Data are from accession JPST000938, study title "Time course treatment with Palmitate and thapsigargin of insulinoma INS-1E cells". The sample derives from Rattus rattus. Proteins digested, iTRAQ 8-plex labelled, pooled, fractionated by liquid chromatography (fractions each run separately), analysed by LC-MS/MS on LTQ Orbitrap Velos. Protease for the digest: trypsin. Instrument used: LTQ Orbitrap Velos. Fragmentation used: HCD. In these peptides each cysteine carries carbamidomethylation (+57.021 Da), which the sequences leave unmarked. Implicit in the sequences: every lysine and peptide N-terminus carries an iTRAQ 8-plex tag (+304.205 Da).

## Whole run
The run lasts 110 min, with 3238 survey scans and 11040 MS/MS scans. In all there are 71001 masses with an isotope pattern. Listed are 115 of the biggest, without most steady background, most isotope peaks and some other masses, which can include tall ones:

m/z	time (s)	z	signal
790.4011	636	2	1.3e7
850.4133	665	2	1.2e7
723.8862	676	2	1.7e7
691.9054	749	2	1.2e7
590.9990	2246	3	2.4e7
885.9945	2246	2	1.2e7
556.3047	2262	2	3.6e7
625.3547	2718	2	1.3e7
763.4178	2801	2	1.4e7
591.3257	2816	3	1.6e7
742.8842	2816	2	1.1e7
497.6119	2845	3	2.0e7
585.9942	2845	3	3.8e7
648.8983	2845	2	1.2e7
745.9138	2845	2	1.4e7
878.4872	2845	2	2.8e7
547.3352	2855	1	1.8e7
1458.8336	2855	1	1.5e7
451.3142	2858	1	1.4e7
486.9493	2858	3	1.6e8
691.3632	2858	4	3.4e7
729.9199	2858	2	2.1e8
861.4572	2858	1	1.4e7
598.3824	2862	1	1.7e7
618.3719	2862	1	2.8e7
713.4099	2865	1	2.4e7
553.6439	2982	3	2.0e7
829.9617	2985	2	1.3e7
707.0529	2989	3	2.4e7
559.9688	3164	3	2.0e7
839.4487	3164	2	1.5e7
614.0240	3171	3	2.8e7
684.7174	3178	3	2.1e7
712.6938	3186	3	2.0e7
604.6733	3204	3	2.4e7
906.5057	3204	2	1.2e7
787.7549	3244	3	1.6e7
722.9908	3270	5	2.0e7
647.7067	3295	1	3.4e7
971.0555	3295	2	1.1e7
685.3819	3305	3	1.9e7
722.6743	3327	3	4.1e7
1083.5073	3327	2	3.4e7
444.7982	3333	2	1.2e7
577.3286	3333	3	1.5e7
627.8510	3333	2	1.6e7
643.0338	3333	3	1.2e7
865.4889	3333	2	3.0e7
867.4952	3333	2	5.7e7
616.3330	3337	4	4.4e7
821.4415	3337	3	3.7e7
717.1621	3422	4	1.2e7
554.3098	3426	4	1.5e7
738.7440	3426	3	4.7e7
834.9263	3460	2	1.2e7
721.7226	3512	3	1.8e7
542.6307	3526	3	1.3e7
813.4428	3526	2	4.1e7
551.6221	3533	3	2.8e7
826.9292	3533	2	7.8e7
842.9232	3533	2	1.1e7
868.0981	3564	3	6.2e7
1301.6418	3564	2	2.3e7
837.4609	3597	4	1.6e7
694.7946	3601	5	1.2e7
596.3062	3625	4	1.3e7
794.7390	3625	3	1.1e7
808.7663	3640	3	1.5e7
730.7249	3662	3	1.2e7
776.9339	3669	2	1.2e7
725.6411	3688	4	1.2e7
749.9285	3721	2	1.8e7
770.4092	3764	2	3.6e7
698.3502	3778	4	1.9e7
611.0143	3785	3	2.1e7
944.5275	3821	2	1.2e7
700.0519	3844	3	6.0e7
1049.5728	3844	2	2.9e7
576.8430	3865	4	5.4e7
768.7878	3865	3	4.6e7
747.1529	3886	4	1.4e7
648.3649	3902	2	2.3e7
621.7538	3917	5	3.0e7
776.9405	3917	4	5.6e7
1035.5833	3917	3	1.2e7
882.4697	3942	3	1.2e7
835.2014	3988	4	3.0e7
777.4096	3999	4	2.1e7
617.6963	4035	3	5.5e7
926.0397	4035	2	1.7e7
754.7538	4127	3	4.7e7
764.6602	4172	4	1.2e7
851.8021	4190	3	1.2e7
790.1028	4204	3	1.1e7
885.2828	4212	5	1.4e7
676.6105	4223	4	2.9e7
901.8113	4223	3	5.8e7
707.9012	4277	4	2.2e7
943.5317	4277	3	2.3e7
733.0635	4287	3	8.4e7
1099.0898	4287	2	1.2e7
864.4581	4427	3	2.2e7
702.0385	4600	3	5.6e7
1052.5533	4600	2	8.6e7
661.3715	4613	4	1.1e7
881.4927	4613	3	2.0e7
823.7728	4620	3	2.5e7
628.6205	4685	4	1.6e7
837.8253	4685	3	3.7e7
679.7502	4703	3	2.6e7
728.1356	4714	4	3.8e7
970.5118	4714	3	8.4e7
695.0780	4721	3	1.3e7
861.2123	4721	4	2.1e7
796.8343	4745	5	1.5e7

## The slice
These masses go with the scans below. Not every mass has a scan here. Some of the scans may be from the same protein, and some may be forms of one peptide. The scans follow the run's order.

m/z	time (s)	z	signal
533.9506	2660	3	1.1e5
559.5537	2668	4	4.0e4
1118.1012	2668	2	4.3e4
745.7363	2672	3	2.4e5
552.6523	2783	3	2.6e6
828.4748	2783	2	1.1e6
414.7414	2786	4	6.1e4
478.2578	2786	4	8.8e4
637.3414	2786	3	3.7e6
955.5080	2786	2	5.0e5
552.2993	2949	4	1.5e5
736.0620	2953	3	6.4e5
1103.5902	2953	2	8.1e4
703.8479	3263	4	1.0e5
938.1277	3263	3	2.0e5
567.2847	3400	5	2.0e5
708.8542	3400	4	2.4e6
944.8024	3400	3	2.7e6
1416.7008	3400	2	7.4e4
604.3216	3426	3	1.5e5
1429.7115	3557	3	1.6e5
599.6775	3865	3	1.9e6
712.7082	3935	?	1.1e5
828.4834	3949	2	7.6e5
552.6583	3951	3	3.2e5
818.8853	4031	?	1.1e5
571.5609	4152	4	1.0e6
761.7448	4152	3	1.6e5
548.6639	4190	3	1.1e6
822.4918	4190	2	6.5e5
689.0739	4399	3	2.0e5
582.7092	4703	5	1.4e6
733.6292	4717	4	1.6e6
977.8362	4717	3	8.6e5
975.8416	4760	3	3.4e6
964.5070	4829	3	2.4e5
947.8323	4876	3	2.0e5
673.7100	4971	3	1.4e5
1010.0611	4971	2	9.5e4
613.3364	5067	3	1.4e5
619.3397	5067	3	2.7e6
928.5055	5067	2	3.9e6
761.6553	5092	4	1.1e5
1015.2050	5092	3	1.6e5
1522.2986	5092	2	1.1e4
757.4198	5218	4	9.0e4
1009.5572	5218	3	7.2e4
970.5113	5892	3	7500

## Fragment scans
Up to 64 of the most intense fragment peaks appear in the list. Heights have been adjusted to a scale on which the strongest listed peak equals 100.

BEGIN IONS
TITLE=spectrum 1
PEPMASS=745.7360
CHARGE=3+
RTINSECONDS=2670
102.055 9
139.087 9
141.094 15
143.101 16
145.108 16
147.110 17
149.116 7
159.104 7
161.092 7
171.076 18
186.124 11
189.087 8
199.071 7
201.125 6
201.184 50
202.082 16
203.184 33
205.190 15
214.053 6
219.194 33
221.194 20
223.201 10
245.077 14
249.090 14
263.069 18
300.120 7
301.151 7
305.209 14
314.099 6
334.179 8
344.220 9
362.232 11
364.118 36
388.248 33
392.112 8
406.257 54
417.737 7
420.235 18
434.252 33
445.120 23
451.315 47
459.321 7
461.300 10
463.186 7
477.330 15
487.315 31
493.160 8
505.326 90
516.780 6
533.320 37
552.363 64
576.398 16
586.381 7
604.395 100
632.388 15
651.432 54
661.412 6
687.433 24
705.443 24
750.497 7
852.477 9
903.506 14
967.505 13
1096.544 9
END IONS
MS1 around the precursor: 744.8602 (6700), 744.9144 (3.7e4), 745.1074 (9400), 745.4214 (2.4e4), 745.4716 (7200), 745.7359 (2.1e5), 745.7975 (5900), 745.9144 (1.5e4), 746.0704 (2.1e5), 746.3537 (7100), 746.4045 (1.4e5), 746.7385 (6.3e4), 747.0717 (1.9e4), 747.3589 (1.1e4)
Putative peptide: TVVTM[Oxidation]DESTSNVVTK, 0.99
Interpreted peaks: 604.395 [b3+], 505.326 [b2+], 552.363 [y2+], 406.257 [b1+], 651.432 [y3+], 451.315 [y1+], 364.118 [int TM[Oxidation]D], 487.315 [b2-H2O+], 705.443 [b4+], 687.433 [b4-H2O+], 263.069 [int M[Oxidation]D], 171.076 [int ST-H2O], 202.082 [int SN], 576.398 [a3+], 477.330 [a2+], 305.209 [tag ion], 249.090 [int TM[Oxidation]], 245.077 [int DE], 903.506 [b6-CH4SO+], 967.505 [b6+], 852.477 [b5+], 102.055 [Imm-E], 1096.544 [b7+], 189.087 [int ST], 392.112 [int M[Oxidation]DE], 493.160 [int TM[Oxidation]DE], 301.151 [int SNV], 750.497 [y4+], 586.381 [b3-H2O+], 463.186 [int VTM[Oxidation]D], 161.092 [int ST-CO], 201.125 [int VT]

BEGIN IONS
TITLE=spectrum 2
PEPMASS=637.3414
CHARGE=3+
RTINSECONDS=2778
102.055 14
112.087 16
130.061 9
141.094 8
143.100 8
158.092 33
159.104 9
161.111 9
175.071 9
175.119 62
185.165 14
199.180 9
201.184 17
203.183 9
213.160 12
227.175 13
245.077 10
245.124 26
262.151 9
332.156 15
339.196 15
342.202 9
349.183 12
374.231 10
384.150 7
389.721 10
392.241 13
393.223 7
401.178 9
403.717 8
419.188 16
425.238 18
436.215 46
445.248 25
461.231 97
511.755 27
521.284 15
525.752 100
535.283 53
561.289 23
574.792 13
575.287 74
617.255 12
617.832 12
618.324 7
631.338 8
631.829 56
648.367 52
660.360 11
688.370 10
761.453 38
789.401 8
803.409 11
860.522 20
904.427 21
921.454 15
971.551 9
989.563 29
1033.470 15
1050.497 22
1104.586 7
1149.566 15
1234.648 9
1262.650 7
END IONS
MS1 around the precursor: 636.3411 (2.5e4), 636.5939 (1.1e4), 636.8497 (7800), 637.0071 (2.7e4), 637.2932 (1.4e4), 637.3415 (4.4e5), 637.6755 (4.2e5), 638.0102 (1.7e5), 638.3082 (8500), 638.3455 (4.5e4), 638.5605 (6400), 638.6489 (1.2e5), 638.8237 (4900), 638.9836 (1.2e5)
Putative peptide: SEREDEVLLVSSSR, 0.99
Interpreted peaks: 525.752 [b6++], 461.231 [b5++], 575.287 [b7++], 175.119 [y1+], 631.829 [b8++], 535.283 [y5+], 648.367 [y6+], 436.215 [y4+], 761.453 [y7+], 158.092 [y1-NH3+], 989.563 [y9+], 245.124 [y2-NH3+], 1050.497 [b6+], 904.427 [b5-NH3+], 860.522 [y8+], 112.087 [Imm-R-NH3], 419.188 [y4-NH3+], 921.454 [b5+], 1033.470 [b6-NH3+], 521.284 [b2+], 1149.566 [b7+], 339.196 [b3++], 332.156 [y3-NH3+], 185.165 [int VL-CO], 102.055 [Imm-E], 227.175 [int LL], 392.241 [b1+], 213.160 [int VL], 349.183 [y3+], 660.360 [b3-NH3+], 245.077 [int ED], 688.370 [b9++], 1234.648 [a8+], 262.151 [y2+], 401.178 [int RED], 342.202 [int EVL], 971.551 [y9-H2O+], 199.180 [int LL-CO], 175.071 [int SS], 403.717 [b4++], 631.338 [precursor-H2O+++], 789.401 [b4-NH3+], 1104.586 [y10+], 1262.650 [b8+]

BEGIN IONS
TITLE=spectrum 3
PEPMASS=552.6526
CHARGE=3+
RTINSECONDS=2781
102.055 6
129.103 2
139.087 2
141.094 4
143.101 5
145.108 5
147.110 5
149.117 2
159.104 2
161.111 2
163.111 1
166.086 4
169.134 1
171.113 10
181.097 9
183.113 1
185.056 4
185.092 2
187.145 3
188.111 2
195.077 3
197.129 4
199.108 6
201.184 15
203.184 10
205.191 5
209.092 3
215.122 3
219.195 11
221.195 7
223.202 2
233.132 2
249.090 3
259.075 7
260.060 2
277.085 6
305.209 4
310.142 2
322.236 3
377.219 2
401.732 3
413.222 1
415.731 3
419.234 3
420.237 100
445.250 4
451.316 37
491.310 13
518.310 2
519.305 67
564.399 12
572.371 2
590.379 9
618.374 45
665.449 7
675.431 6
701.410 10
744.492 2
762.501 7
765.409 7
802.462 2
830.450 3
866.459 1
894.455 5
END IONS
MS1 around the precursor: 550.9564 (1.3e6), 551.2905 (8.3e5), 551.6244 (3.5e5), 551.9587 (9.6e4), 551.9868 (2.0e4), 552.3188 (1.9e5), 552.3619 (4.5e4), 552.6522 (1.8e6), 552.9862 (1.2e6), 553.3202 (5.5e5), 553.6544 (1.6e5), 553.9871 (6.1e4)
Putative peptide: DVVM[Oxidation]EPTIK, 0.99
Interpreted peaks: 420.237 [b1+], 519.305 [b2+], 618.374 [b3+], 451.316 [y1+], 491.310 [a2+], 564.399 [y2+], 701.410 [b4-CH4SO+], 171.113 [int PT-CO], 590.379 [a3+], 181.097 [int PT-H2O], 765.409 [b4+], 665.449 [y3+], 259.075 [int M[Oxidation]E-H2O], 762.501 [y4+], 277.085 [int M[Oxidation]E], 199.108 [int PT], 102.055 [Imm-E], 894.455 [b5+], 305.209 [tag ion], 830.450 [b5-CH4SO+], 249.090 [int M[Oxidation]E-CO], 744.492 [y4-H2O+], 866.459 [a5+]

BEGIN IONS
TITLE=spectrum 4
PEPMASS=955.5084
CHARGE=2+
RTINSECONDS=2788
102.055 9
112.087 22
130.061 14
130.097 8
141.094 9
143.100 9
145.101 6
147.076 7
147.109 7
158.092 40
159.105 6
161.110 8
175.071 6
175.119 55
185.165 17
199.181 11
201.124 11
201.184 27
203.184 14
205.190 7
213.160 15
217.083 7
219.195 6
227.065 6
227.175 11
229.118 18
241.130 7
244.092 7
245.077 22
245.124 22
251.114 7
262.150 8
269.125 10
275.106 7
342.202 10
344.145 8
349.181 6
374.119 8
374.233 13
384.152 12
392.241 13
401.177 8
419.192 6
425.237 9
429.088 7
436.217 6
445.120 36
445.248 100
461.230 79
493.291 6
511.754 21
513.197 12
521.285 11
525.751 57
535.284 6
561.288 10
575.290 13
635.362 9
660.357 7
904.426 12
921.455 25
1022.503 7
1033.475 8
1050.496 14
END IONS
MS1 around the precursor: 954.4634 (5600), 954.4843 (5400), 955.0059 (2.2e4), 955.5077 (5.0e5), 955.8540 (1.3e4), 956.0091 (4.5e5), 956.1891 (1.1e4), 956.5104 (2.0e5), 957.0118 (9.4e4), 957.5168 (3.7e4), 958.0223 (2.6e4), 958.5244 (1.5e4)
The same neutral mass as scan 2, in a different charge state and at about the same time. Shared peaks include that scan's b5+, b6+, b7++, y1+, y2+, y3+, y4+ and y5+.
Putative peptide: SEREDEVLLVSSSR, 0.99
Interpreted peaks: 175.119 [y1+], 158.092 [y1-NH3+], 921.455 [b5+], 112.087 [Imm-R-NH3], 245.124 [y2-NH3+], 1050.496 [b6+], 575.290 [b7++], 392.241 [b1+], 904.426 [b5-NH3+], 521.285 [b2+], 342.202 [int EVL], 102.055 [Imm-E], 374.119 [int EDE], 344.145 [int DEV], 1033.475 [b6-NH3+], 262.150 [y2+], 401.177 [int RED], 1022.503 [a6+], 660.357 [b3-NH3+], 493.291 [a2+], 349.181 [y3+], 535.284 [y5+], 436.217 [y4+], 419.192 [y4-NH3+]

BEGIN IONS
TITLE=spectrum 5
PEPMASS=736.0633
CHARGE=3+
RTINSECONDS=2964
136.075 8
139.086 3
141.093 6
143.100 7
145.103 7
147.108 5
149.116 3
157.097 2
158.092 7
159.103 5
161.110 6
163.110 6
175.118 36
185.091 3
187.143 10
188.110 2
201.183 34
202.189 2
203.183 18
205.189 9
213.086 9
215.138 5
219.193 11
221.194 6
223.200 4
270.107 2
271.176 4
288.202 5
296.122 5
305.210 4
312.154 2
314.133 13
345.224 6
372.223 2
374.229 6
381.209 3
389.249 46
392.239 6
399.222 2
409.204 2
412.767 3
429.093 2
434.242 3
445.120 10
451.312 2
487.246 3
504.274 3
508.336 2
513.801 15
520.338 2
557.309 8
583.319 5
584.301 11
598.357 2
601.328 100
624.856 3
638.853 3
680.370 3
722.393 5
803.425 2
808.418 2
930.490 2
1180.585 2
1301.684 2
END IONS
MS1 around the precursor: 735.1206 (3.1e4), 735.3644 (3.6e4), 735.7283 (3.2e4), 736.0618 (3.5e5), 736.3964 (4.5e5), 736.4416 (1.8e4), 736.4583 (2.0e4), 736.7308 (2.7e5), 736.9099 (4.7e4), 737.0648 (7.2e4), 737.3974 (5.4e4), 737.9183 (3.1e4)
Putative peptide: SKSDSYTLDPDTLR, 0.99
Interpreted peaks: 601.328 [y5+], 389.249 [y3+], 175.118 [y1+], 513.801 [b4++], 314.133 [int PDT], 584.301 [y5-NH3+], 187.143 [int TL-CO], 213.086 [int DP], 136.075 [Imm-Y], 557.309 [b5++], 158.092 [y1-NH3+], 392.239 [b1+], 722.393 [int KSDS], 215.138 [int TL], 296.122 [int PDT-H2O], 288.202 [y2+], 583.319 [y5-H2O+], 271.176 [y2-NH3+], 305.210 [tag ion], 638.853 [b6++], 412.767 [b2++], 680.370 [b7-H2O++], 185.091 [int DP-CO], 504.274 [y4+], 487.246 [y4-NH3+], 372.223 [y3-NH3+], 803.425 [b9++], 520.338 [int KS], 1180.585 [y10+], 930.490 [y8+]

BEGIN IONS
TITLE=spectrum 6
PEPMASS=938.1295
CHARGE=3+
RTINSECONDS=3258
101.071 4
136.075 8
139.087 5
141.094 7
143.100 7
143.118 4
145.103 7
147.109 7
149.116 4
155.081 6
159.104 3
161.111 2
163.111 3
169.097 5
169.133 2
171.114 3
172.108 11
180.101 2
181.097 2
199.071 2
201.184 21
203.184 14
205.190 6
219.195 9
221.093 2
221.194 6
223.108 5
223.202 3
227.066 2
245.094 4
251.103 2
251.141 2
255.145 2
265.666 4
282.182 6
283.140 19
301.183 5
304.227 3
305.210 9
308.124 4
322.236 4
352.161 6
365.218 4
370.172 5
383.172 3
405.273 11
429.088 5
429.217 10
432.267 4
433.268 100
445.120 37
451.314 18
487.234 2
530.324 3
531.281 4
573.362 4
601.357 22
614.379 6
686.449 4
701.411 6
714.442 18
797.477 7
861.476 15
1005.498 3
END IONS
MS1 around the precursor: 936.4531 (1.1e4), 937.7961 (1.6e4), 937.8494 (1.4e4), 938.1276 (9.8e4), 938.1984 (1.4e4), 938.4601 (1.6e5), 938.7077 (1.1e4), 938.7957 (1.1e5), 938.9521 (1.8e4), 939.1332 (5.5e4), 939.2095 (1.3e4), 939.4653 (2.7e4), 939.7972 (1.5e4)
Putative peptide: QPAIM[Oxidation]PGQSYGLEDGSCSYK, 0.90
Interpreted peaks: 433.268 [b1+], 601.357 [b3+], 283.140 [int PGQ], 714.442 [b4+], 451.314 [y1+], 861.476 [b5+], 405.273 [a1+], 429.217 [int PAIM[Oxidation]], 305.210 [tag ion], 136.075 [Imm-Y], 797.477 [b5-CH4SO+], 282.182 [int PAI], 614.379 [y2+], 701.411 [y3+], 155.081 [int PG], 169.097 [int PA], 370.172 [int PGQS], 223.108 [int SY-CO], 143.118 [int GL-CO], 573.362 [a3+], 245.094 [int M[Oxidation]P], 101.071 [Imm-Q], 308.124 [int SYG], 686.449 [a4+], 1005.498 [y6+], 171.114 [int GL], 530.324 [b2+], 251.103 [int SY], 221.093 [int YG]

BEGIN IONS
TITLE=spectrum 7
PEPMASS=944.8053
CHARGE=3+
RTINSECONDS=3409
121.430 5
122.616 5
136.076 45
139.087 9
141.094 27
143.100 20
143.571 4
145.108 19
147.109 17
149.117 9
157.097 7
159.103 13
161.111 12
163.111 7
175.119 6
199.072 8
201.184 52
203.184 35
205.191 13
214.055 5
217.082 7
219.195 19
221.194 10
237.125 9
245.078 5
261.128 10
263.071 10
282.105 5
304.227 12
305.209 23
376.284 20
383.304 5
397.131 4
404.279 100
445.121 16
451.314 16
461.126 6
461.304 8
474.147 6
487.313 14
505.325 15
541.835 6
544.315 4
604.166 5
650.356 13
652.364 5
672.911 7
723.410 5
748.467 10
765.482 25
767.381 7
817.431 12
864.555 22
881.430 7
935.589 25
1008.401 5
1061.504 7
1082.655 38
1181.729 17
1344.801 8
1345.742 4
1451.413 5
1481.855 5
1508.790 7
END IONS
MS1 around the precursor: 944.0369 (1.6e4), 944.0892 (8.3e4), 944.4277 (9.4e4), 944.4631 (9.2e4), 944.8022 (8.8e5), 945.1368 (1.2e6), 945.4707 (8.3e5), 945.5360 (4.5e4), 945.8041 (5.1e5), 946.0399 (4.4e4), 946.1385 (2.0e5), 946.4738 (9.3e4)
Putative peptide: VTM[Oxidation]NDEDM[Oxidation]DTYVFAVGTRK, 0.99
Interpreted peaks: 404.279 [b1+], 136.076 [Imm-Y], 1082.655 [y7+], 765.482 [y4+], 935.589 [y6+], 305.209 [tag ion], 864.555 [y5+], 376.284 [a1+], 1181.729 [y8+], 451.314 [y1+], 505.325 [b2+], 487.313 [b2-H2O+], 817.431 [b5-CH4SO+], 263.071 [int DM[Oxidation]], 748.467 [y4-NH3+], 1344.801 [y9+], 199.072 [int DT-H2O], 672.911 [y9++], 1061.504 [b7-CH4SO+], 217.082 [int DT], 881.430 [b5+], 157.097 [int VG], 541.835 [y7++], 474.147 [int NDED], 723.410 [y10++], 245.078 [int DE], 652.364 [b3+]

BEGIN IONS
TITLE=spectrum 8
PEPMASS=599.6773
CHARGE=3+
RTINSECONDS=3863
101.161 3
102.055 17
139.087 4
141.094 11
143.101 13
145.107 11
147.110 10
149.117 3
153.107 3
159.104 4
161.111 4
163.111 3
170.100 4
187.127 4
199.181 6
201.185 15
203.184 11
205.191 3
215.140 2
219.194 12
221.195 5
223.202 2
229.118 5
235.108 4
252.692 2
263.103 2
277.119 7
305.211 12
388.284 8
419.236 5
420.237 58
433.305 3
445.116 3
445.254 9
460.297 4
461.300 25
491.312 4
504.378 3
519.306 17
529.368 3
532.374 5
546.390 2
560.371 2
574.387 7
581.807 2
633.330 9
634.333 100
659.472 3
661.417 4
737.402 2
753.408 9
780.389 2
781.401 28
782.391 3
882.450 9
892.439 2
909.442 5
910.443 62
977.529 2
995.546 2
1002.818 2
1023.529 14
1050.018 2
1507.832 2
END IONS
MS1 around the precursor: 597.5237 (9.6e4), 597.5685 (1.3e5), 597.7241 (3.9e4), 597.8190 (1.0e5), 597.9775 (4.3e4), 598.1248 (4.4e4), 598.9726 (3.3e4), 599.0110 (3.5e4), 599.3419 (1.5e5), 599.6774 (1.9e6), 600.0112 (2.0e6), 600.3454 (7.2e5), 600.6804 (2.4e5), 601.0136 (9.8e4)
Putative peptide: no reliable match

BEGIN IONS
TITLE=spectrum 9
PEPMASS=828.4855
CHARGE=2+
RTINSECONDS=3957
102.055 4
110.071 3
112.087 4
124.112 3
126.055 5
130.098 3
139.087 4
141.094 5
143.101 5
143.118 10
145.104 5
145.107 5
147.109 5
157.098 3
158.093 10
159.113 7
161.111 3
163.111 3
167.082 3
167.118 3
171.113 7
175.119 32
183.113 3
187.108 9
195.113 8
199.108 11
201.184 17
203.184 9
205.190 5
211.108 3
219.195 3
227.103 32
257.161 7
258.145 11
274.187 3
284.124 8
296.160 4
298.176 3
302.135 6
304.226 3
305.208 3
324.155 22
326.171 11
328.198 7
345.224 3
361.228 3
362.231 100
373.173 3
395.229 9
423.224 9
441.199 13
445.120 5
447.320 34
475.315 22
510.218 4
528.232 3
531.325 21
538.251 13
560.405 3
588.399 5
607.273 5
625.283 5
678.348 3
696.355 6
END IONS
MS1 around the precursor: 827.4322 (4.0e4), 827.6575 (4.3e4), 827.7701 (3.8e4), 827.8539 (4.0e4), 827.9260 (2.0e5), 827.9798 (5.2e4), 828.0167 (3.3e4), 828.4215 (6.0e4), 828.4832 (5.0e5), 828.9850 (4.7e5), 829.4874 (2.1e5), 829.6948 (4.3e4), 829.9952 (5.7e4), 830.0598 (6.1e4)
Putative peptide: GLIPPEVDSVAVR, 0.99
Interpreted peaks: 362.231 [b1+], 447.320 [a2+], 227.103 [int PE], 175.119 [y1+], 475.315 [b2+], 324.155 [int PPE], 531.325 [y5+], 441.199 [int PEVD], 538.251 [int PPEVD], 326.171 [int PEV], 258.145 [int SVA], 199.108 [int PE-CO], 158.093 [y1-NH3+], 143.118 [int VA-CO], 187.108 [int SV], 423.224 [int PPEV], 195.113 [int PP], 284.124 [int VDS-H2O], 257.161 [y2-NH3+], 171.113 [int VA], 159.113 [int SV-CO], 328.198 [y3-NH3+], 302.135 [int VDS], 588.399 [b3+], 625.283 [int PPEVDS], 102.055 [Imm-E], 112.087 [Imm-R-NH3], 528.232 [int PEVDS], 167.118 [int PP-CO], 345.224 [y3+], 560.405 [a3+], 373.173 [int DSVA], 305.208 [tag ion], 274.187 [y2+]

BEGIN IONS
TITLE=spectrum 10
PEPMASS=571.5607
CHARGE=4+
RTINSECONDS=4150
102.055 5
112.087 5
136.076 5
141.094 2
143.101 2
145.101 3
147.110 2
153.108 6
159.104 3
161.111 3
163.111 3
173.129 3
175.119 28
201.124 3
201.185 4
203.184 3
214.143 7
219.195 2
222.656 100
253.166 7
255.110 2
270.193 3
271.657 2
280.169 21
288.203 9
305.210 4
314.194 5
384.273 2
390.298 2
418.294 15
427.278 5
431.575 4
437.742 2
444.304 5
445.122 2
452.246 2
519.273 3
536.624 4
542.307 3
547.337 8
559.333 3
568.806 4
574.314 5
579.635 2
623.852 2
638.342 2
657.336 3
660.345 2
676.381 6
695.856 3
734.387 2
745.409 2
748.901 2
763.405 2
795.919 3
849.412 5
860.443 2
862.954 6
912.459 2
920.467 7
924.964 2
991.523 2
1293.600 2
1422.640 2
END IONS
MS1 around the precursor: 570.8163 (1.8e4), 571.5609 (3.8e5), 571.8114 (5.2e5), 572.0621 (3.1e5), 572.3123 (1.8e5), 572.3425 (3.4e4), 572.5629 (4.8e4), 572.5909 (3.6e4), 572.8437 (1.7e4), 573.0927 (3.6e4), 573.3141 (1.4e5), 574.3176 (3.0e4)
Putative peptide: IEESIDRVYSLDDIRR, 0.99
Interpreted peaks: 222.656 [y3++], 175.119 [y1+], 280.169 [y4++], 418.294 [b1+], 547.337 [b2+], 920.467 [b13++], 214.143 [y3-NH3++], 676.381 [b3+], 862.954 [b12++], 427.278 [y3-NH3+], 102.055 [Imm-E], 136.076 [Imm-Y], 574.314 [b7++], 314.194 [y2-NH3+], 444.304 [y3+], 112.087 [Imm-R-NH3], 305.210 [tag ion], 431.575 [y10+++], 536.624 [y13+++], 568.806 [y9++], 695.856 [y11-NH3++], 559.333 [y4+], 795.919 [y13-NH3++], 173.129 [int SI-CO], 201.124 [int SI], 542.307 [y4-NH3+], 657.336 [y5-NH3+], 519.273 [y8++], 270.193 [int IR], 638.342 [y10-NH3++], 763.405 [b4+], 390.298 [a1+], 623.852 [b8++], 860.443 [y14-NH3++], 991.523 [b6+], 924.964 [y15-NH3++], 271.657 [y4-NH3++], 748.901 [b10++], 745.409 [b4-H2O+], 437.742 [y7++], 579.635 [y14+++]

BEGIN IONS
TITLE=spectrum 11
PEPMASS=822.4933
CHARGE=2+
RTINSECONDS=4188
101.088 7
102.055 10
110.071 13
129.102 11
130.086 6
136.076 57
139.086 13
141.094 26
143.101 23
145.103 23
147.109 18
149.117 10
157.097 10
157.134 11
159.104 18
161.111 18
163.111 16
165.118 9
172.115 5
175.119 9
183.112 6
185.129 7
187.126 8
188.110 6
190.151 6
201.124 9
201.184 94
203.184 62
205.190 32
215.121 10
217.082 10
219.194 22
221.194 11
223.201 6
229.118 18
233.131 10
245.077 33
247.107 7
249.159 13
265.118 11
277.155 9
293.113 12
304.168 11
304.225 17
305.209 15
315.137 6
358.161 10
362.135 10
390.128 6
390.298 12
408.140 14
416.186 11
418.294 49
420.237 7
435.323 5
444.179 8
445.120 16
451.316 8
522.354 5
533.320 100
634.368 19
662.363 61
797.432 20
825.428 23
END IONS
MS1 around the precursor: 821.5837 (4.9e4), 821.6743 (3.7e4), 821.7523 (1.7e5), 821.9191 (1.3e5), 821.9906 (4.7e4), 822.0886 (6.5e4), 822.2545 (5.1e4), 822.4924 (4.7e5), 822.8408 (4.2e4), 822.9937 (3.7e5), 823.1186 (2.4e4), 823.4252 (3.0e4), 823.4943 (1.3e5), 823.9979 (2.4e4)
Putative peptide: LDEYIAIAK, 0.99
Interpreted peaks: 533.320 [b2+], 662.363 [b3+], 136.076 [Imm-Y], 418.294 [b1+], 825.428 [b4+], 797.432 [a4+], 634.368 [a3+], 305.209 [tag ion], 408.140 [int DEY], 390.298 [a1+], 102.055 [Imm-E], 451.316 [y1+], 390.128 [int DEY-H2O], 522.354 [y2+]

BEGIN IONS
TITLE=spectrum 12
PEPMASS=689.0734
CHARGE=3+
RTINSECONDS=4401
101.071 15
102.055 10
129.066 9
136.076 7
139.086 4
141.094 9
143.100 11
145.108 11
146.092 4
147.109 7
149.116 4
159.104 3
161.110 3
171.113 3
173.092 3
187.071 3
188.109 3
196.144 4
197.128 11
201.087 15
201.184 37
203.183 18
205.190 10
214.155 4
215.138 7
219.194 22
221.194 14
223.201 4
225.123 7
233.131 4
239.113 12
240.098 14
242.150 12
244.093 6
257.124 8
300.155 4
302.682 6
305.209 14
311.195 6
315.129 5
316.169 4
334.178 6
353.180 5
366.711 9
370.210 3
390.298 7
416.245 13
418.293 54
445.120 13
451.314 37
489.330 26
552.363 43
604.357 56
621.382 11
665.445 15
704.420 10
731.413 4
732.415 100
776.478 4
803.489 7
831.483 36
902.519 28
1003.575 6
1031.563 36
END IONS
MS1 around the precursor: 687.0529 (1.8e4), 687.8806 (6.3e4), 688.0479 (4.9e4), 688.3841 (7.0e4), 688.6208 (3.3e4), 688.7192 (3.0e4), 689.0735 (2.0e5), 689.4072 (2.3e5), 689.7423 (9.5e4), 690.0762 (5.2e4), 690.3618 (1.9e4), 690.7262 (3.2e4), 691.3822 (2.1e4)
Putative peptide: LADQVAEIQQLTK, 0.99
Interpreted peaks: 732.415 [b4+], 604.357 [b3+], 418.293 [b1+], 552.363 [y2+], 451.314 [y1+], 1031.563 [b7+], 831.483 [b5+], 902.519 [b6+], 489.330 [b2+], 101.071 [Imm-Q], 665.445 [y3+], 201.087 [int AE], 305.209 [tag ion], 242.150 [int IQ], 197.128 [int LT-H2O], 704.420 [a4+], 102.055 [Imm-E], 257.124 [int QQ], 215.138 [int LT], 803.489 [a5+], 390.298 [a1+], 244.093 [int DQ], 1003.575 [a7+], 315.129 [int ADQ], 776.478 [y4-NH3+], 214.155 [int IQ-CO], 300.155 [int VAE], 187.071 [int AD], 370.210 [int IQQ], 173.092 [int AE-CO], 171.113 [int VA]

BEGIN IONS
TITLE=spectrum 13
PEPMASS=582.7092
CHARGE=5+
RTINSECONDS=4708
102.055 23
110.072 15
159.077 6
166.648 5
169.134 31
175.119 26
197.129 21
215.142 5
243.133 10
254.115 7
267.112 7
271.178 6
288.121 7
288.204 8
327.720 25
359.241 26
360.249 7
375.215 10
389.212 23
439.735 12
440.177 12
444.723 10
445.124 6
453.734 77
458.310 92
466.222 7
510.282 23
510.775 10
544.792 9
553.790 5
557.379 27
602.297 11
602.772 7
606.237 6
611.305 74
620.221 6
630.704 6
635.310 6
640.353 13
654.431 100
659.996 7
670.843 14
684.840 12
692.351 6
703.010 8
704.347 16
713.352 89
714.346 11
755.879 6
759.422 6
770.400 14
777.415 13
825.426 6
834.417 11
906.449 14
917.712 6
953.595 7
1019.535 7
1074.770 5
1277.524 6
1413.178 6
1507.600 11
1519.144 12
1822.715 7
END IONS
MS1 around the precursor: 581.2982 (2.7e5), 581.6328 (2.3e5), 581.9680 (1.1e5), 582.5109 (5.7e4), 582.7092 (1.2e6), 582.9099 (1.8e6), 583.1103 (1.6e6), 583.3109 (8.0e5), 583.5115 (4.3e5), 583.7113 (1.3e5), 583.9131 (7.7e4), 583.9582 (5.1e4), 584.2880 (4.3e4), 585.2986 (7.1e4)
Putative peptide: TFSHELSDFGLESTTGEIPVVAIR, 0.99
Interpreted peaks: 654.431 [y6+], 458.310 [y4+], 713.352 [b10++], 453.734 [b5++], 611.305 [b8++], 169.134 [int PV-CO], 557.379 [y5+], 359.241 [y3+], 175.119 [y1+], 327.720 [y6++], 102.055 [Imm-E], 389.212 [b4++], 510.282 [b6++], 197.129 [int PV], 704.347 [b10-H2O++], 110.072 [Imm-H], 906.449 [b5+], 777.415 [b4+], 640.353 [b3+], 684.840 [b9++], 834.417 [b12++], 602.297 [b8-H2O++], 444.723 [b5-H2O++], 510.775 [b6++ M+1], 243.133 [int EL], 544.792 [b7-H2O++], 288.204 [y2+], 267.112 [int HE], 953.595 [y9+], 360.249 [y3+ M+1], 1019.535 [b6+], 288.121 [int TGE], 759.422 [b4-H2O+], 271.178 [y2-NH3+], 159.077 [int TG], 215.142 [int EL-CO], 553.790 [b7++]

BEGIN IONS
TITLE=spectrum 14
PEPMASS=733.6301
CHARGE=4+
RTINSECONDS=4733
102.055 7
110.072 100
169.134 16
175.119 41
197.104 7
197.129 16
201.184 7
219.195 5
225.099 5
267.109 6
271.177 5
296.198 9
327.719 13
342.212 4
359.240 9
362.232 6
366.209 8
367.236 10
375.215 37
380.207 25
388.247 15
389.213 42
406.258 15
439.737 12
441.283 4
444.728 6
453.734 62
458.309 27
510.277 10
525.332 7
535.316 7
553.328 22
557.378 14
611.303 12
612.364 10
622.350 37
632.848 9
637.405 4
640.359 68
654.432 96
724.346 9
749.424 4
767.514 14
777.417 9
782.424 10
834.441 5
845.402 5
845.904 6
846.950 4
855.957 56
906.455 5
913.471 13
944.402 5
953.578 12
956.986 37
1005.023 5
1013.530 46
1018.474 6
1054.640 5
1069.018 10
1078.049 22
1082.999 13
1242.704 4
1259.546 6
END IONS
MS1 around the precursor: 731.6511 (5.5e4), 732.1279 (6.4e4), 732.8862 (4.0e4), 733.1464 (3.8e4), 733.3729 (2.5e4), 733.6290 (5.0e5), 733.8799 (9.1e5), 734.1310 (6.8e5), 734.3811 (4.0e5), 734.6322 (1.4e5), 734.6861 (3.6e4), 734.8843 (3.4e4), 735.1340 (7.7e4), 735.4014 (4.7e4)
Compared with scan 13, the neutral mass is about 21.98 Da heavier. Shared peaks include that scan's b8++, y1+, y3+, y4+, y5+, y6+, y6++ and y9+. Moved by the same mass, divided by the ion's charge: that scan's b12++ to 845.402.
Putative peptide: TFSHELSDFGLESTTGEIPVVAIR with a sodium ion in place of a proton (+21.982 Da); the site is not settled, 0.90
Interpreted peaks: 110.072 [Imm-H], 654.432 [y6+], 640.359 [b3+], 453.734 [b5++], 855.957 [y16++], 1013.530 [y19++], 389.213 [b4++], 175.119 [y1+], 622.350 [b3-H2O+], 956.986 [y18++], 458.309 [y4+], 380.207 [b4-H2O++], 1078.049 [y20++], 553.328 [b2+], 197.129 [int PV], 169.134 [int PV-CO], 406.258 [b1+], 767.514 [y7+], 557.378 [y5+], 327.719 [y6++], 913.471 [y17++], 1082.999 [b17++], 953.578 [y9+], 611.303 [b8++], 367.236 [int PVVA], 782.424 [y15++], 612.364 [a3+], 510.277 [b6++], 359.240 [y3+], 296.198 [int PVV], 777.417 [b4+], 535.316 [b2-H2O+], 102.055 [Imm-E], 197.104 [int SH-CO], 525.332 [a2+], 845.904 [b12++ M+1], 267.109 [int HE], 444.728 [b5-H2O++], 1018.474 [b16++], 906.455 [b5+], 271.177 [y2-NH3+], 845.402 [b12++], 1005.023 [y19-NH3++], 1054.640 [y10+], 225.099 [int SH], 637.405 [y6-NH3+], 1242.704 [y12+], 749.424 [a4+], 846.950 [y16-H2O++], 441.283 [y4-NH3+], 342.212 [y3-NH3+]

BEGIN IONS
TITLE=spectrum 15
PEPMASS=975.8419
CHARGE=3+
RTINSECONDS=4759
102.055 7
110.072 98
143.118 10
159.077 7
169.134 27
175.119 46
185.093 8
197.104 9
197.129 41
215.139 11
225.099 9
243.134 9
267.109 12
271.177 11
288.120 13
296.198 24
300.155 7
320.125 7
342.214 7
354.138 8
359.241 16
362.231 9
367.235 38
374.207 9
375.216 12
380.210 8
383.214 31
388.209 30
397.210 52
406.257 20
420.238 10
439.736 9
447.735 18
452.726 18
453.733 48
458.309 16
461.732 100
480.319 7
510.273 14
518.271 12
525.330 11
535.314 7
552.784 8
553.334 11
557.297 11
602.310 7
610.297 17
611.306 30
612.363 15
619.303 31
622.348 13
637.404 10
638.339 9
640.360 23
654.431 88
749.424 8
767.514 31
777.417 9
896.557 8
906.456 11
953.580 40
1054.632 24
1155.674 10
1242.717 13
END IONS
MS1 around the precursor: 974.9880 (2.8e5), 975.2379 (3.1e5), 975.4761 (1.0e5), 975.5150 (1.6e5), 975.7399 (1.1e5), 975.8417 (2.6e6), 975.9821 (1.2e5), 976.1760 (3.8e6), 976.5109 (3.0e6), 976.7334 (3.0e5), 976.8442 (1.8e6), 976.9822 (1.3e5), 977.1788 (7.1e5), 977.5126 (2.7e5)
Putative peptide: TFSH[Oxidation]ELSDFGLESTTGEIPVVAIR, 0.35; something else, 0.65
Interpreted peaks: 461.732 [b5++], 110.072 [Imm-H], 654.431 [y6+], 397.210 [b4++], 175.119 [y1+], 197.129 [int PV], 953.580 [y9+], 367.235 [int PVVA], 619.303 [b8++], 767.514 [y7+], 388.209 [b4-H2O++], 169.134 [int PV-CO], 296.198 [int PVV], 1054.632 [y10+], 640.360 [b3+], 406.257 [b1+], 452.726 [b5-H2O++], 610.297 [b8-H2O++], 359.241 [y3+], 458.309 [y4+], 612.363 [a3+], 288.120 [int TGE], 622.348 [b3-H2O+], 1242.717 [y12+], 518.271 [b6++], 553.334 [b2+], 271.177 [y2-NH3+], 525.330 [a2+], 215.139 [int EL-CO], 1155.674 [y11+], 637.404 [y6-NH3+], 243.134 [int EL], 896.557 [y8+], 552.784 [b7-H2O++], 480.319 [int PVVAI], 342.214 [y3-NH3+], 300.155 [int GLE], 102.055 [Imm-E], 535.314 [b2-H2O+], 159.077 [int TG], 320.125 [int DFG]

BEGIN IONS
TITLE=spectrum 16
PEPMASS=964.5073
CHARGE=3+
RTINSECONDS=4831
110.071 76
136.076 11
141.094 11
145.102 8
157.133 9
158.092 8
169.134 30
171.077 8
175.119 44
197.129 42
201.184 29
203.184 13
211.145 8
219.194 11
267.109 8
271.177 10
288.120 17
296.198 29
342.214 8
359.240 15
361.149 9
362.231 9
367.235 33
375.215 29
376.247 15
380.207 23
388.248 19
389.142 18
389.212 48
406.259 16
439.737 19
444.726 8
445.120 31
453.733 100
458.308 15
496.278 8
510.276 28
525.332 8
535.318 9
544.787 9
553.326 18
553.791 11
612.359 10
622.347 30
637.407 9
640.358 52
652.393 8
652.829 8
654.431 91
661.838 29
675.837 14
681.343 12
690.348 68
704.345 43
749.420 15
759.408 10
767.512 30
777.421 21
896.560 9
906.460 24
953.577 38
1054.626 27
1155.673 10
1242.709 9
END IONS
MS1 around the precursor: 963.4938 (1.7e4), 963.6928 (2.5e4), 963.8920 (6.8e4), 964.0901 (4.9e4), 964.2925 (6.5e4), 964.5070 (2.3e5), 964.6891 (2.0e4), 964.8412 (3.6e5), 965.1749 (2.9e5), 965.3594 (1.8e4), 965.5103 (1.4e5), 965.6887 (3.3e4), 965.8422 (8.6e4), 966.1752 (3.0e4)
Relative to scan 13, the neutral mass is about 18.01 Da lighter. Shared peaks include scan 13's b5++, b6++, b7++, y1+, y3+, y4+, y6+ and y9+. Shifted by that mass, divided by the ion's charge: scan 13's b9++ to 675.837, b10++ to 704.345.
Putative peptide: TFSHELSD[Dehydrated]FGLESTTGEIPVVAIR, 0.55; TFSHELS[Dehydrated]DFGLESTTGEIPVVAIR, 0.30
Interpreted peaks for the first candidate: 453.733 [b5++], 654.431 [y6+], 110.071 [Imm-H], 640.358 [b3+], 389.212 [b4++], 175.119 [y1+], 704.345 [b10++], 197.129 [int PV], 953.577 [y9+], 367.235 [int PVVA], 767.512 [y7+], 622.347 [b3-H2O+], 169.134 [int PV-CO], 296.198 [int PVV], 510.276 [b6++], 1054.626 [y10+], 906.460 [b5+], 380.207 [b4-H2O++], 777.421 [b4+], 553.326 [b2+], 389.142 [int SD[Dehydrated]FG], 288.120 [int TGE], 406.259 [b1+], 749.420 [a4+], 359.240 [y3+], 458.308 [y4+], 675.837 [b9++], 553.791 [b7++], 759.408 [b4-H2O+], 612.359 [a3+], 271.177 [y2-NH3+], 1155.673 [y11+], 535.318 [b2-H2O+], 637.407 [y6-NH3+], 544.787 [b7-H2O++], 1242.709 [y12+], 896.560 [y8+], 525.332 [a2+], 158.092 [y1-NH3+], 342.214 [y3-NH3+], 211.145 [int IP], 444.726 [b5-H2O++], 267.109 [int HE]

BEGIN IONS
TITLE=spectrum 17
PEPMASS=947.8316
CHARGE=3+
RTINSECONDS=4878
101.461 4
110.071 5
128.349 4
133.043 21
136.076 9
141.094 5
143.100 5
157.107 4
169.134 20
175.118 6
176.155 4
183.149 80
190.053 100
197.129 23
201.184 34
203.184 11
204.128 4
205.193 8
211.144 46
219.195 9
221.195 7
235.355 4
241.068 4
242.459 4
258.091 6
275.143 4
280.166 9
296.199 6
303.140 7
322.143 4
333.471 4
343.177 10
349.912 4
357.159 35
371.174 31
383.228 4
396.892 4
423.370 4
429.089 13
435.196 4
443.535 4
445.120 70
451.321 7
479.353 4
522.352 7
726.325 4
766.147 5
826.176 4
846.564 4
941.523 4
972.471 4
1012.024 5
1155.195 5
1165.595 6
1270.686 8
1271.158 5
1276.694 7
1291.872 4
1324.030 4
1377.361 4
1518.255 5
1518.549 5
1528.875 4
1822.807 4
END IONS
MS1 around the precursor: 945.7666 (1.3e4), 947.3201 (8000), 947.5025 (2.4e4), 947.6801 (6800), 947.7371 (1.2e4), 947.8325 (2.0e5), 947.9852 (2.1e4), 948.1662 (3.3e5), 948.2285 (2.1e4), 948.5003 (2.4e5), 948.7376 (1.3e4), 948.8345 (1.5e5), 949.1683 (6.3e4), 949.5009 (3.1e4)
Putative peptide: no reliable match

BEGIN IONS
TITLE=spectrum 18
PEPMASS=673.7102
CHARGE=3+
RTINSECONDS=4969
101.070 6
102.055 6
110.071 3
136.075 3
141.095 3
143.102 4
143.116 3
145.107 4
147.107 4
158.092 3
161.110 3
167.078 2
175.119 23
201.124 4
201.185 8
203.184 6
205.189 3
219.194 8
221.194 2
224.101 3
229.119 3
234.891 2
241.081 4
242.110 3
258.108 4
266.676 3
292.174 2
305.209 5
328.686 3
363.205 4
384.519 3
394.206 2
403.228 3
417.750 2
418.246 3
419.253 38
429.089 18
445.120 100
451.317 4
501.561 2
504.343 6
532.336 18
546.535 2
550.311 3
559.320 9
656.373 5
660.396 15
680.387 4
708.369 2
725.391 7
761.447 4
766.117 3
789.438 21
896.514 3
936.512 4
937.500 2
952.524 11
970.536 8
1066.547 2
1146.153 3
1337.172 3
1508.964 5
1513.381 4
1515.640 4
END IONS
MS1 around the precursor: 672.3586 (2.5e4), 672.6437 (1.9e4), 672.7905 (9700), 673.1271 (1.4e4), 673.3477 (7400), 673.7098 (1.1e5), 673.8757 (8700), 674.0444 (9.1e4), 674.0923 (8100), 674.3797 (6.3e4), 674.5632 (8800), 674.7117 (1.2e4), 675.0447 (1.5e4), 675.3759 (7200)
Putative peptide: NLQEFLGGLSPGVLDR, 0.99
Interpreted peaks: 419.253 [b1+], 175.119 [y1+], 789.438 [b4+], 532.336 [b2+], 660.396 [b3+], 952.524 [y10-H2O+], 559.320 [y5+], 970.536 [y10+], 725.391 [y7-H2O+], 102.055 [Imm-E], 504.343 [a2+], 101.070 [Imm-Q], 656.373 [y6+], 305.209 [tag ion], 258.108 [int QE], 761.447 [a4+], 936.512 [b5+], 201.124 [int LS], 363.205 [y7-H2O++], 158.092 [y1-NH3+], 224.101 [int SPG-H2O], 403.228 [y3+], 328.686 [y6++], 242.110 [int SPG], 229.119 [int LD], 937.500 [b5+ M+1]

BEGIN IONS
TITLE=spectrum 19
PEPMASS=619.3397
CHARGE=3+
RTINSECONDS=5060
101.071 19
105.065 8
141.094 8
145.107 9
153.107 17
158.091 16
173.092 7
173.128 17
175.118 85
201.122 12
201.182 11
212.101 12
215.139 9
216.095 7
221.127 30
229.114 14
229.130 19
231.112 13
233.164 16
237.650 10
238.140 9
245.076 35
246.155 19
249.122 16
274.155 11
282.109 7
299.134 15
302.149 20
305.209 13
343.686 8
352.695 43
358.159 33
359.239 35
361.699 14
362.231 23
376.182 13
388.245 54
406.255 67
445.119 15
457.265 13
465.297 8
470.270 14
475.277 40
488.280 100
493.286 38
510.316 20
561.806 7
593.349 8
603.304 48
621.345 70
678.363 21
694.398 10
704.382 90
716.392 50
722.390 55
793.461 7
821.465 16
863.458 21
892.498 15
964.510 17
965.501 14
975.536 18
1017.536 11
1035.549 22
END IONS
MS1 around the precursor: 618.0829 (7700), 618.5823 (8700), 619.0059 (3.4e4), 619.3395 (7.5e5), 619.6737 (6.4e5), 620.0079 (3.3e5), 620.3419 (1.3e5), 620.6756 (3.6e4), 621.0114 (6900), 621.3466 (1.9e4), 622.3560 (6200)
Putative peptide: TSQTVATFLDELAR, 0.99
Interpreted peaks: 488.280 [y4+], 704.382 [b4-H2O+], 175.118 [y1+], 621.345 [b3+], 406.255 [b1+], 722.390 [b4+], 716.392 [y6+], 603.304 [y5+], 475.277 [b2-H2O+], 493.286 [b2+], 245.076 [int DE], 359.239 [y3+], 358.159 [int LDE], 221.127 [int TF-CO], 1035.549 [y9+], 863.458 [y7+], 302.149 [y5++], 101.071 [Imm-Q], 246.155 [y2+], 229.130 [y2-NH3+], 975.536 [b7-H2O+], 173.128 [int TV-CO], 964.510 [y8+], 821.465 [b5+], 158.091 [y1-NH3+], 249.122 [int TF], 892.498 [b6+], 965.501 [y8+ M+1], 229.114 [int LD], 470.270 [y4-H2O+], 305.209 [tag ion], 376.182 [int FLD], 231.112 [int TF-H2O], 201.122 [int TV], 1017.536 [y9-H2O+], 694.398 [a4+], 593.349 [a3+], 465.297 [a2+], 216.095 [int SQ], 173.092 [int AT], 793.461 [a5+]

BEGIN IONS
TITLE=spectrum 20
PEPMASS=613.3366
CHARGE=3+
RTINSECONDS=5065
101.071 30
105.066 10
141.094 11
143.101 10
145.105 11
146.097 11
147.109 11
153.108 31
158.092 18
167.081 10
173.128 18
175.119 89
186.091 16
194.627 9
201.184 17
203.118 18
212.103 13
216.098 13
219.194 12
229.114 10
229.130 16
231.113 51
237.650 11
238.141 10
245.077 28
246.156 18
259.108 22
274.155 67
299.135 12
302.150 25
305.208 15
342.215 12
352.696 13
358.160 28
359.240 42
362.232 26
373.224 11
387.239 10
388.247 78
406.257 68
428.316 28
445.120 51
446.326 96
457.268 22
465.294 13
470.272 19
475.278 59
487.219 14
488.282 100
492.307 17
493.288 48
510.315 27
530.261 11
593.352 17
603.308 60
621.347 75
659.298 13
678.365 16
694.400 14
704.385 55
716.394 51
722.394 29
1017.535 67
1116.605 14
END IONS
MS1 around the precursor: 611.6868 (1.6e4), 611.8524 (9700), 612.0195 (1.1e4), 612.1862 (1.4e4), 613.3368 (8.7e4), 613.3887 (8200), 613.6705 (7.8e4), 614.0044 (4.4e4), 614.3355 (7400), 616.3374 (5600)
Against scan 19, the neutral mass is about 18.01 Da lighter. Recurring here: scan 19's b3+, b4+, y1+, y2+, y3+, y4+, y5+ and y6+. Shifted by that mass: scan 19's y9+ to 1017.535.
Putative peptide: TSQTVAT[Dehydrated]FLDELAR, 0.85; something else, 0.15
Interpreted peaks: 488.282 [y4+], 175.119 [y1+], 621.347 [b3+], 406.257 [b1+], 1017.535 [y9+], 603.308 [y5+], 475.278 [b2-H2O+], 704.385 [b4-H2O+], 231.113 [int T[Dehydrated]F], 716.394 [y6+], 493.288 [b2+], 359.240 [y3+], 101.071 [Imm-Q], 722.394 [b4+], 358.160 [int LDE], 245.077 [int DE], 302.150 [int AT[Dehydrated]F], 470.272 [y4-H2O+], 158.092 [y1-NH3+], 203.118 [int T[Dehydrated]F-CO], 246.156 [y2+], 593.352 [a3+], 229.130 [y2-NH3+], 305.208 [tag ion], 1116.605 [y10+], 694.400 [a4+], 465.294 [a2+], 216.098 [int SQ], 342.215 [y3-NH3+], 229.114 [int LD]

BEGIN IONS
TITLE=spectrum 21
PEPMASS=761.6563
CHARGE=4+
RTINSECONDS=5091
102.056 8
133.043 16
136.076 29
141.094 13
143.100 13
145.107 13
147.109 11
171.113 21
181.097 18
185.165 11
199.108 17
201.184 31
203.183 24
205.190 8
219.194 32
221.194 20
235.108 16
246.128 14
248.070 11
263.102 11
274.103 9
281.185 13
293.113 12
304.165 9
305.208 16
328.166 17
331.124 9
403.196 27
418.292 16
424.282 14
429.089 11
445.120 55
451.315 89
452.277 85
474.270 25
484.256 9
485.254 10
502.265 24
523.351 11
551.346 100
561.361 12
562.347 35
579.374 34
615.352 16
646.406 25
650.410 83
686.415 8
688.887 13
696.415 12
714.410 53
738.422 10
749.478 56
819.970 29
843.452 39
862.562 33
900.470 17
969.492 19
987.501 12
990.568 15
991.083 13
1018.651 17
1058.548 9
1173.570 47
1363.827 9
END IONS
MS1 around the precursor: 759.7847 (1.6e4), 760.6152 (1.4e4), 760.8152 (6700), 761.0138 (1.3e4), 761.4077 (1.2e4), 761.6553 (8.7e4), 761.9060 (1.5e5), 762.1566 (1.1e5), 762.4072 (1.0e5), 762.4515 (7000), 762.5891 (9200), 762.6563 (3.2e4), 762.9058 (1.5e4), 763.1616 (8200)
Putative peptide: FVYEGSADFSCLPTFGVIVAQK, 0.99
Interpreted peaks: 551.346 [b2+], 451.315 [y1+], 452.277 [b1+], 650.410 [y3+], 749.478 [y4+], 714.410 [b3+], 1173.570 [b8+], 843.452 [b4+], 562.347 [y2-NH3+], 579.374 [y2+], 862.562 [y5+], 136.076 [Imm-Y], 403.196 [int PTFG], 502.265 [int PTFGV], 171.113 [int VA], 969.492 [b6-H2O+], 181.097 [int PT-H2O], 199.108 [int PT], 1018.651 [y7+], 900.470 [b5+], 133.043 [Imm-C(cam)], 305.208 [tag ion], 615.352 [int PTFGVI], 235.108 [int FS], 424.282 [a1+], 293.113 [int YE], 987.501 [b6+], 561.361 [y2-H2O+], 263.102 [int DF], 248.070 [int SC], 523.351 [a2+], 274.103 [int EGS], 1058.548 [b7+], 1363.827 [y10+], 331.124 [int GSAD], 304.165 [int FGV], 102.056 [Imm-E], 686.415 [a3+]

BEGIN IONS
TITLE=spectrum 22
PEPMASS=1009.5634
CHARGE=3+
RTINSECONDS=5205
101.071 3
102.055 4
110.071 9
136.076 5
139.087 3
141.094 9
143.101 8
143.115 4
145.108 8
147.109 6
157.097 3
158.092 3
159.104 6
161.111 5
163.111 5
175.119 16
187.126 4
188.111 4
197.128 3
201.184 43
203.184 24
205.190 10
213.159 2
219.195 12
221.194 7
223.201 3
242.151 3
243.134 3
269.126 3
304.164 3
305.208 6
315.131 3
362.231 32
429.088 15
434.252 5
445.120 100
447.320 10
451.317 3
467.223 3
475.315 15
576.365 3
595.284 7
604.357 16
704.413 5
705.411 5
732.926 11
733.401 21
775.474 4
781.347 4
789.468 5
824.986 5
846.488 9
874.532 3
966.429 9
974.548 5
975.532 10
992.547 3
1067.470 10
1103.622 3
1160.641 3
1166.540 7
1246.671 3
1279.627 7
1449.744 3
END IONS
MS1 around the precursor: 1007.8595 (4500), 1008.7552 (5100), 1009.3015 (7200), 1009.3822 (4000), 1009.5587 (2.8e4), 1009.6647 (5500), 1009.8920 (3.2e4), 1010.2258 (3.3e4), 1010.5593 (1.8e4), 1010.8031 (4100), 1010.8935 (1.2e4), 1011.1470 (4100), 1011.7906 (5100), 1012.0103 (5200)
Putative peptide: GIEELEKGIAVIVTGQGEQYER, 0.90
Interpreted peaks: 362.231 [b1+], 733.401 [b4+], 175.119 [y1+], 604.357 [b3+], 475.315 [b2+], 732.926 [b8++], 447.320 [a2+], 1067.470 [y9+], 975.532 [b6+], 966.429 [y8+], 846.488 [b5+], 1166.540 [y10+], 1279.627 [y11+], 595.284 [y4+], 305.208 [tag ion], 824.986 [b10++], 705.411 [a4+], 136.076 [Imm-Y], 789.468 [b9++], 704.413 [b7++], 781.347 [y6+], 102.055 [Imm-E], 158.092 [y1-NH3+], 874.532 [b11++], 1449.744 [y13+], 467.223 [y3+], 101.071 [Imm-Q], 242.151 [int GIA], 315.131 [int QGE], 576.365 [a3+], 304.164 [y2+]

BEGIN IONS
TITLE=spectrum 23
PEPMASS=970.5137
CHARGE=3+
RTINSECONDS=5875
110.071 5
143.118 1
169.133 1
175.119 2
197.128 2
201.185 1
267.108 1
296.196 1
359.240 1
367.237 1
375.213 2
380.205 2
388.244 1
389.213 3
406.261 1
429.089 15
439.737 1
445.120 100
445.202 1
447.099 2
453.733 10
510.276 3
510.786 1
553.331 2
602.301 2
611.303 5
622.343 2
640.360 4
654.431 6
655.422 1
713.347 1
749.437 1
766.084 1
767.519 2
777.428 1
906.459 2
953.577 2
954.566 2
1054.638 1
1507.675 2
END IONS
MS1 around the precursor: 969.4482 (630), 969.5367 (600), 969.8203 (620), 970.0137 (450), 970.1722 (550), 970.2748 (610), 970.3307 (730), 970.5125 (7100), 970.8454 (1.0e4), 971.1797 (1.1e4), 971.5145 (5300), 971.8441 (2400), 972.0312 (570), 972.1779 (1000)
The same neutral mass as scan 13, in a different charge state, but 19 min later. Recurring here: that scan's b5++, b6++, b8++, b10++, y1+, y3+, y6+ and y9+.
Putative peptide: TFSHELSDFGLESTTGEIPVVAIR, 0.99
Interpreted peaks: 453.733 [b5++], 654.431 [y6+], 110.071 [Imm-H], 611.303 [b8++], 640.360 [b3+], 389.213 [b4++], 510.276 [b6++], 622.343 [b3-H2O+], 553.331 [b2+], 380.205 [b4-H2O++], 906.459 [b5+], 954.566 [y9+ M+1], 175.119 [y1+], 767.519 [y7+], 953.577 [y9+], 602.301 [b8-H2O++], 777.428 [b4+], 359.240 [y3+], 296.196 [int PVV], 713.347 [b10++], 406.261 [b1+], 367.237 [int PVVA], 1054.638 [y10+], 510.786 [b6++ M+1]

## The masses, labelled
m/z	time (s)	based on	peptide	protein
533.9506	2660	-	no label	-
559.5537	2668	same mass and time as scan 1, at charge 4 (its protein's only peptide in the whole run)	TVVTM[Oxidation]DESTSNVVTK	Pclo (rests on one peptide)
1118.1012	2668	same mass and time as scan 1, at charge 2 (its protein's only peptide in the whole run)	TVVTM[Oxidation]DESTSNVVTK	Pclo (rests on one peptide)
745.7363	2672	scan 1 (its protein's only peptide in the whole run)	TVVTM[Oxidation]DESTSNVVTK	Pclo (rests on one peptide)
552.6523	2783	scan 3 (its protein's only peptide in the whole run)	DVVM[Oxidation]EPTIK	Nat10 (rests on one peptide)
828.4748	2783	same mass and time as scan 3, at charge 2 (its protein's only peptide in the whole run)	DVVM[Oxidation]EPTIK	Nat10 (rests on one peptide)
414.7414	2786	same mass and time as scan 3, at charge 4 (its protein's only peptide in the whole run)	DVVM[Oxidation]EPTIK	Nat10 (rests on one peptide)
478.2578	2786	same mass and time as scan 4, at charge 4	SEREDEVLLVSSSR	Nudt11
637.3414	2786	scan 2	SEREDEVLLVSSSR	Nudt11
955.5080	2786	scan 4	SEREDEVLLVSSSR	Nudt11
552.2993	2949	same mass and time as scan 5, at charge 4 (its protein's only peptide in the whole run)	SKSDSYTLDPDTLR	Mycbp2 (rests on one peptide)
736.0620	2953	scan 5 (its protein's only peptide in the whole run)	SKSDSYTLDPDTLR	Mycbp2 (rests on one peptide)
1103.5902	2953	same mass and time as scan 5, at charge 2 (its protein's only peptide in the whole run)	SKSDSYTLDPDTLR	Mycbp2 (rests on one peptide)
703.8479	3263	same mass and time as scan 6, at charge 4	QPAIM[Oxidation]PGQSYGLEDGSCSYK	Hnrnpl
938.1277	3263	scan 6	QPAIM[Oxidation]PGQSYGLEDGSCSYK	Hnrnpl
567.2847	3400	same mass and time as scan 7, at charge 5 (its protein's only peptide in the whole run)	VTM[Oxidation]NDEDM[Oxidation]DTYVFAVGTRK	Ccdc47 (rests on one peptide)
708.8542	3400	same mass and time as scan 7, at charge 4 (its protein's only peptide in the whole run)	VTM[Oxidation]NDEDM[Oxidation]DTYVFAVGTRK	Ccdc47 (rests on one peptide)
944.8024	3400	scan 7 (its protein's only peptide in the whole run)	VTM[Oxidation]NDEDM[Oxidation]DTYVFAVGTRK	Ccdc47 (rests on one peptide)
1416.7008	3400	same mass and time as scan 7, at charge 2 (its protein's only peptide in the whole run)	VTM[Oxidation]NDEDM[Oxidation]DTYVFAVGTRK	Ccdc47 (rests on one peptide)
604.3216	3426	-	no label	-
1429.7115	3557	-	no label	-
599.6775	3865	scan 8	no label	-
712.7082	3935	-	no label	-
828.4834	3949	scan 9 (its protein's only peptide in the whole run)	GLIPPEVDSVAVR	Engase (rests on one peptide)
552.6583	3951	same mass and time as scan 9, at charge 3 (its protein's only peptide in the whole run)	GLIPPEVDSVAVR	Engase (rests on one peptide)
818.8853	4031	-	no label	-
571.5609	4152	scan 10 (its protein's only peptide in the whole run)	IEESIDRVYSLDDIRR	Mcm6 (rests on one peptide)
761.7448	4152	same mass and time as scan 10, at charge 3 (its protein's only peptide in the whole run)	IEESIDRVYSLDDIRR	Mcm6 (rests on one peptide)
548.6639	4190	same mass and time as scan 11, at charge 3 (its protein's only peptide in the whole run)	LDEYIAIAK	REST corepressor 1 (Predicted), isoform CRA_b (A6KBP7) (rests on one peptide)
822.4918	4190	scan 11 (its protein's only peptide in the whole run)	LDEYIAIAK	REST corepressor 1 (Predicted), isoform CRA_b (A6KBP7) (rests on one peptide)
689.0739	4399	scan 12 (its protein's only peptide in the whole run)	LADQVAEIQQLTK	Arhgef10l (rests on one peptide)
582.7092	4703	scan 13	TFSHELSDFGLESTTGEIPVVAIR	Pdia3
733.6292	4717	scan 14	TFSHELSDFGLESTTGEIPVVAIR, carrying a sodium ion in place of a proton (+21.982 Da) at an undetermined site	Pdia3
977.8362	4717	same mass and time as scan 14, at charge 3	TFSHELSDFGLESTTGEIPVVAIR, carrying a sodium ion in place of a proton (+21.982 Da) at an undetermined site	Pdia3
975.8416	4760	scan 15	TFSH[Oxidation]ELSDFGLESTTGEIPVVAIR (only a guess)	Pdia3, if the peptide is right
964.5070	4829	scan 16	TFSHELSD[Dehydrated]FGLESTTGEIPVVAIR (site uncertain)	Pdia3
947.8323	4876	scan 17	no label	-
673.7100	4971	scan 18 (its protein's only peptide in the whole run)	NLQEFLGGLSPGVLDR	Gtf2h4 (rests on one peptide)
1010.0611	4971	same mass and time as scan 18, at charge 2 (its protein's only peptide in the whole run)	NLQEFLGGLSPGVLDR	Gtf2h4 (rests on one peptide)
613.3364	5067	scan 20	TSQTVAT[Dehydrated]FLDELAR	Thop1
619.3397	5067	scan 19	TSQTVATFLDELAR	Thop1
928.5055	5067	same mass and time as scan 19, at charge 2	TSQTVATFLDELAR	Thop1
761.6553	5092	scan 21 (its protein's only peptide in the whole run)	FVYEGSADFSCLPTFGVIVAQK	Hsd17b4 (rests on one peptide)
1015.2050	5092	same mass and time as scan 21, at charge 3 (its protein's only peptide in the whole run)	FVYEGSADFSCLPTFGVIVAQK	Hsd17b4 (rests on one peptide)
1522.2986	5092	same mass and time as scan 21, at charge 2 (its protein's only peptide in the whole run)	FVYEGSADFSCLPTFGVIVAQK	Hsd17b4 (rests on one peptide)
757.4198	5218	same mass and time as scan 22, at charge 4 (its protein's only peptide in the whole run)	GIEELEKGIAVIVTGQGEQYER	Spast (rests on one peptide)
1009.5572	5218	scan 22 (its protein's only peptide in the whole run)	GIEELEKGIAVIVTGQGEQYER	Spast (rests on one peptide)
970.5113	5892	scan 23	TFSHELSDFGLESTTGEIPVVAIR	Pdia3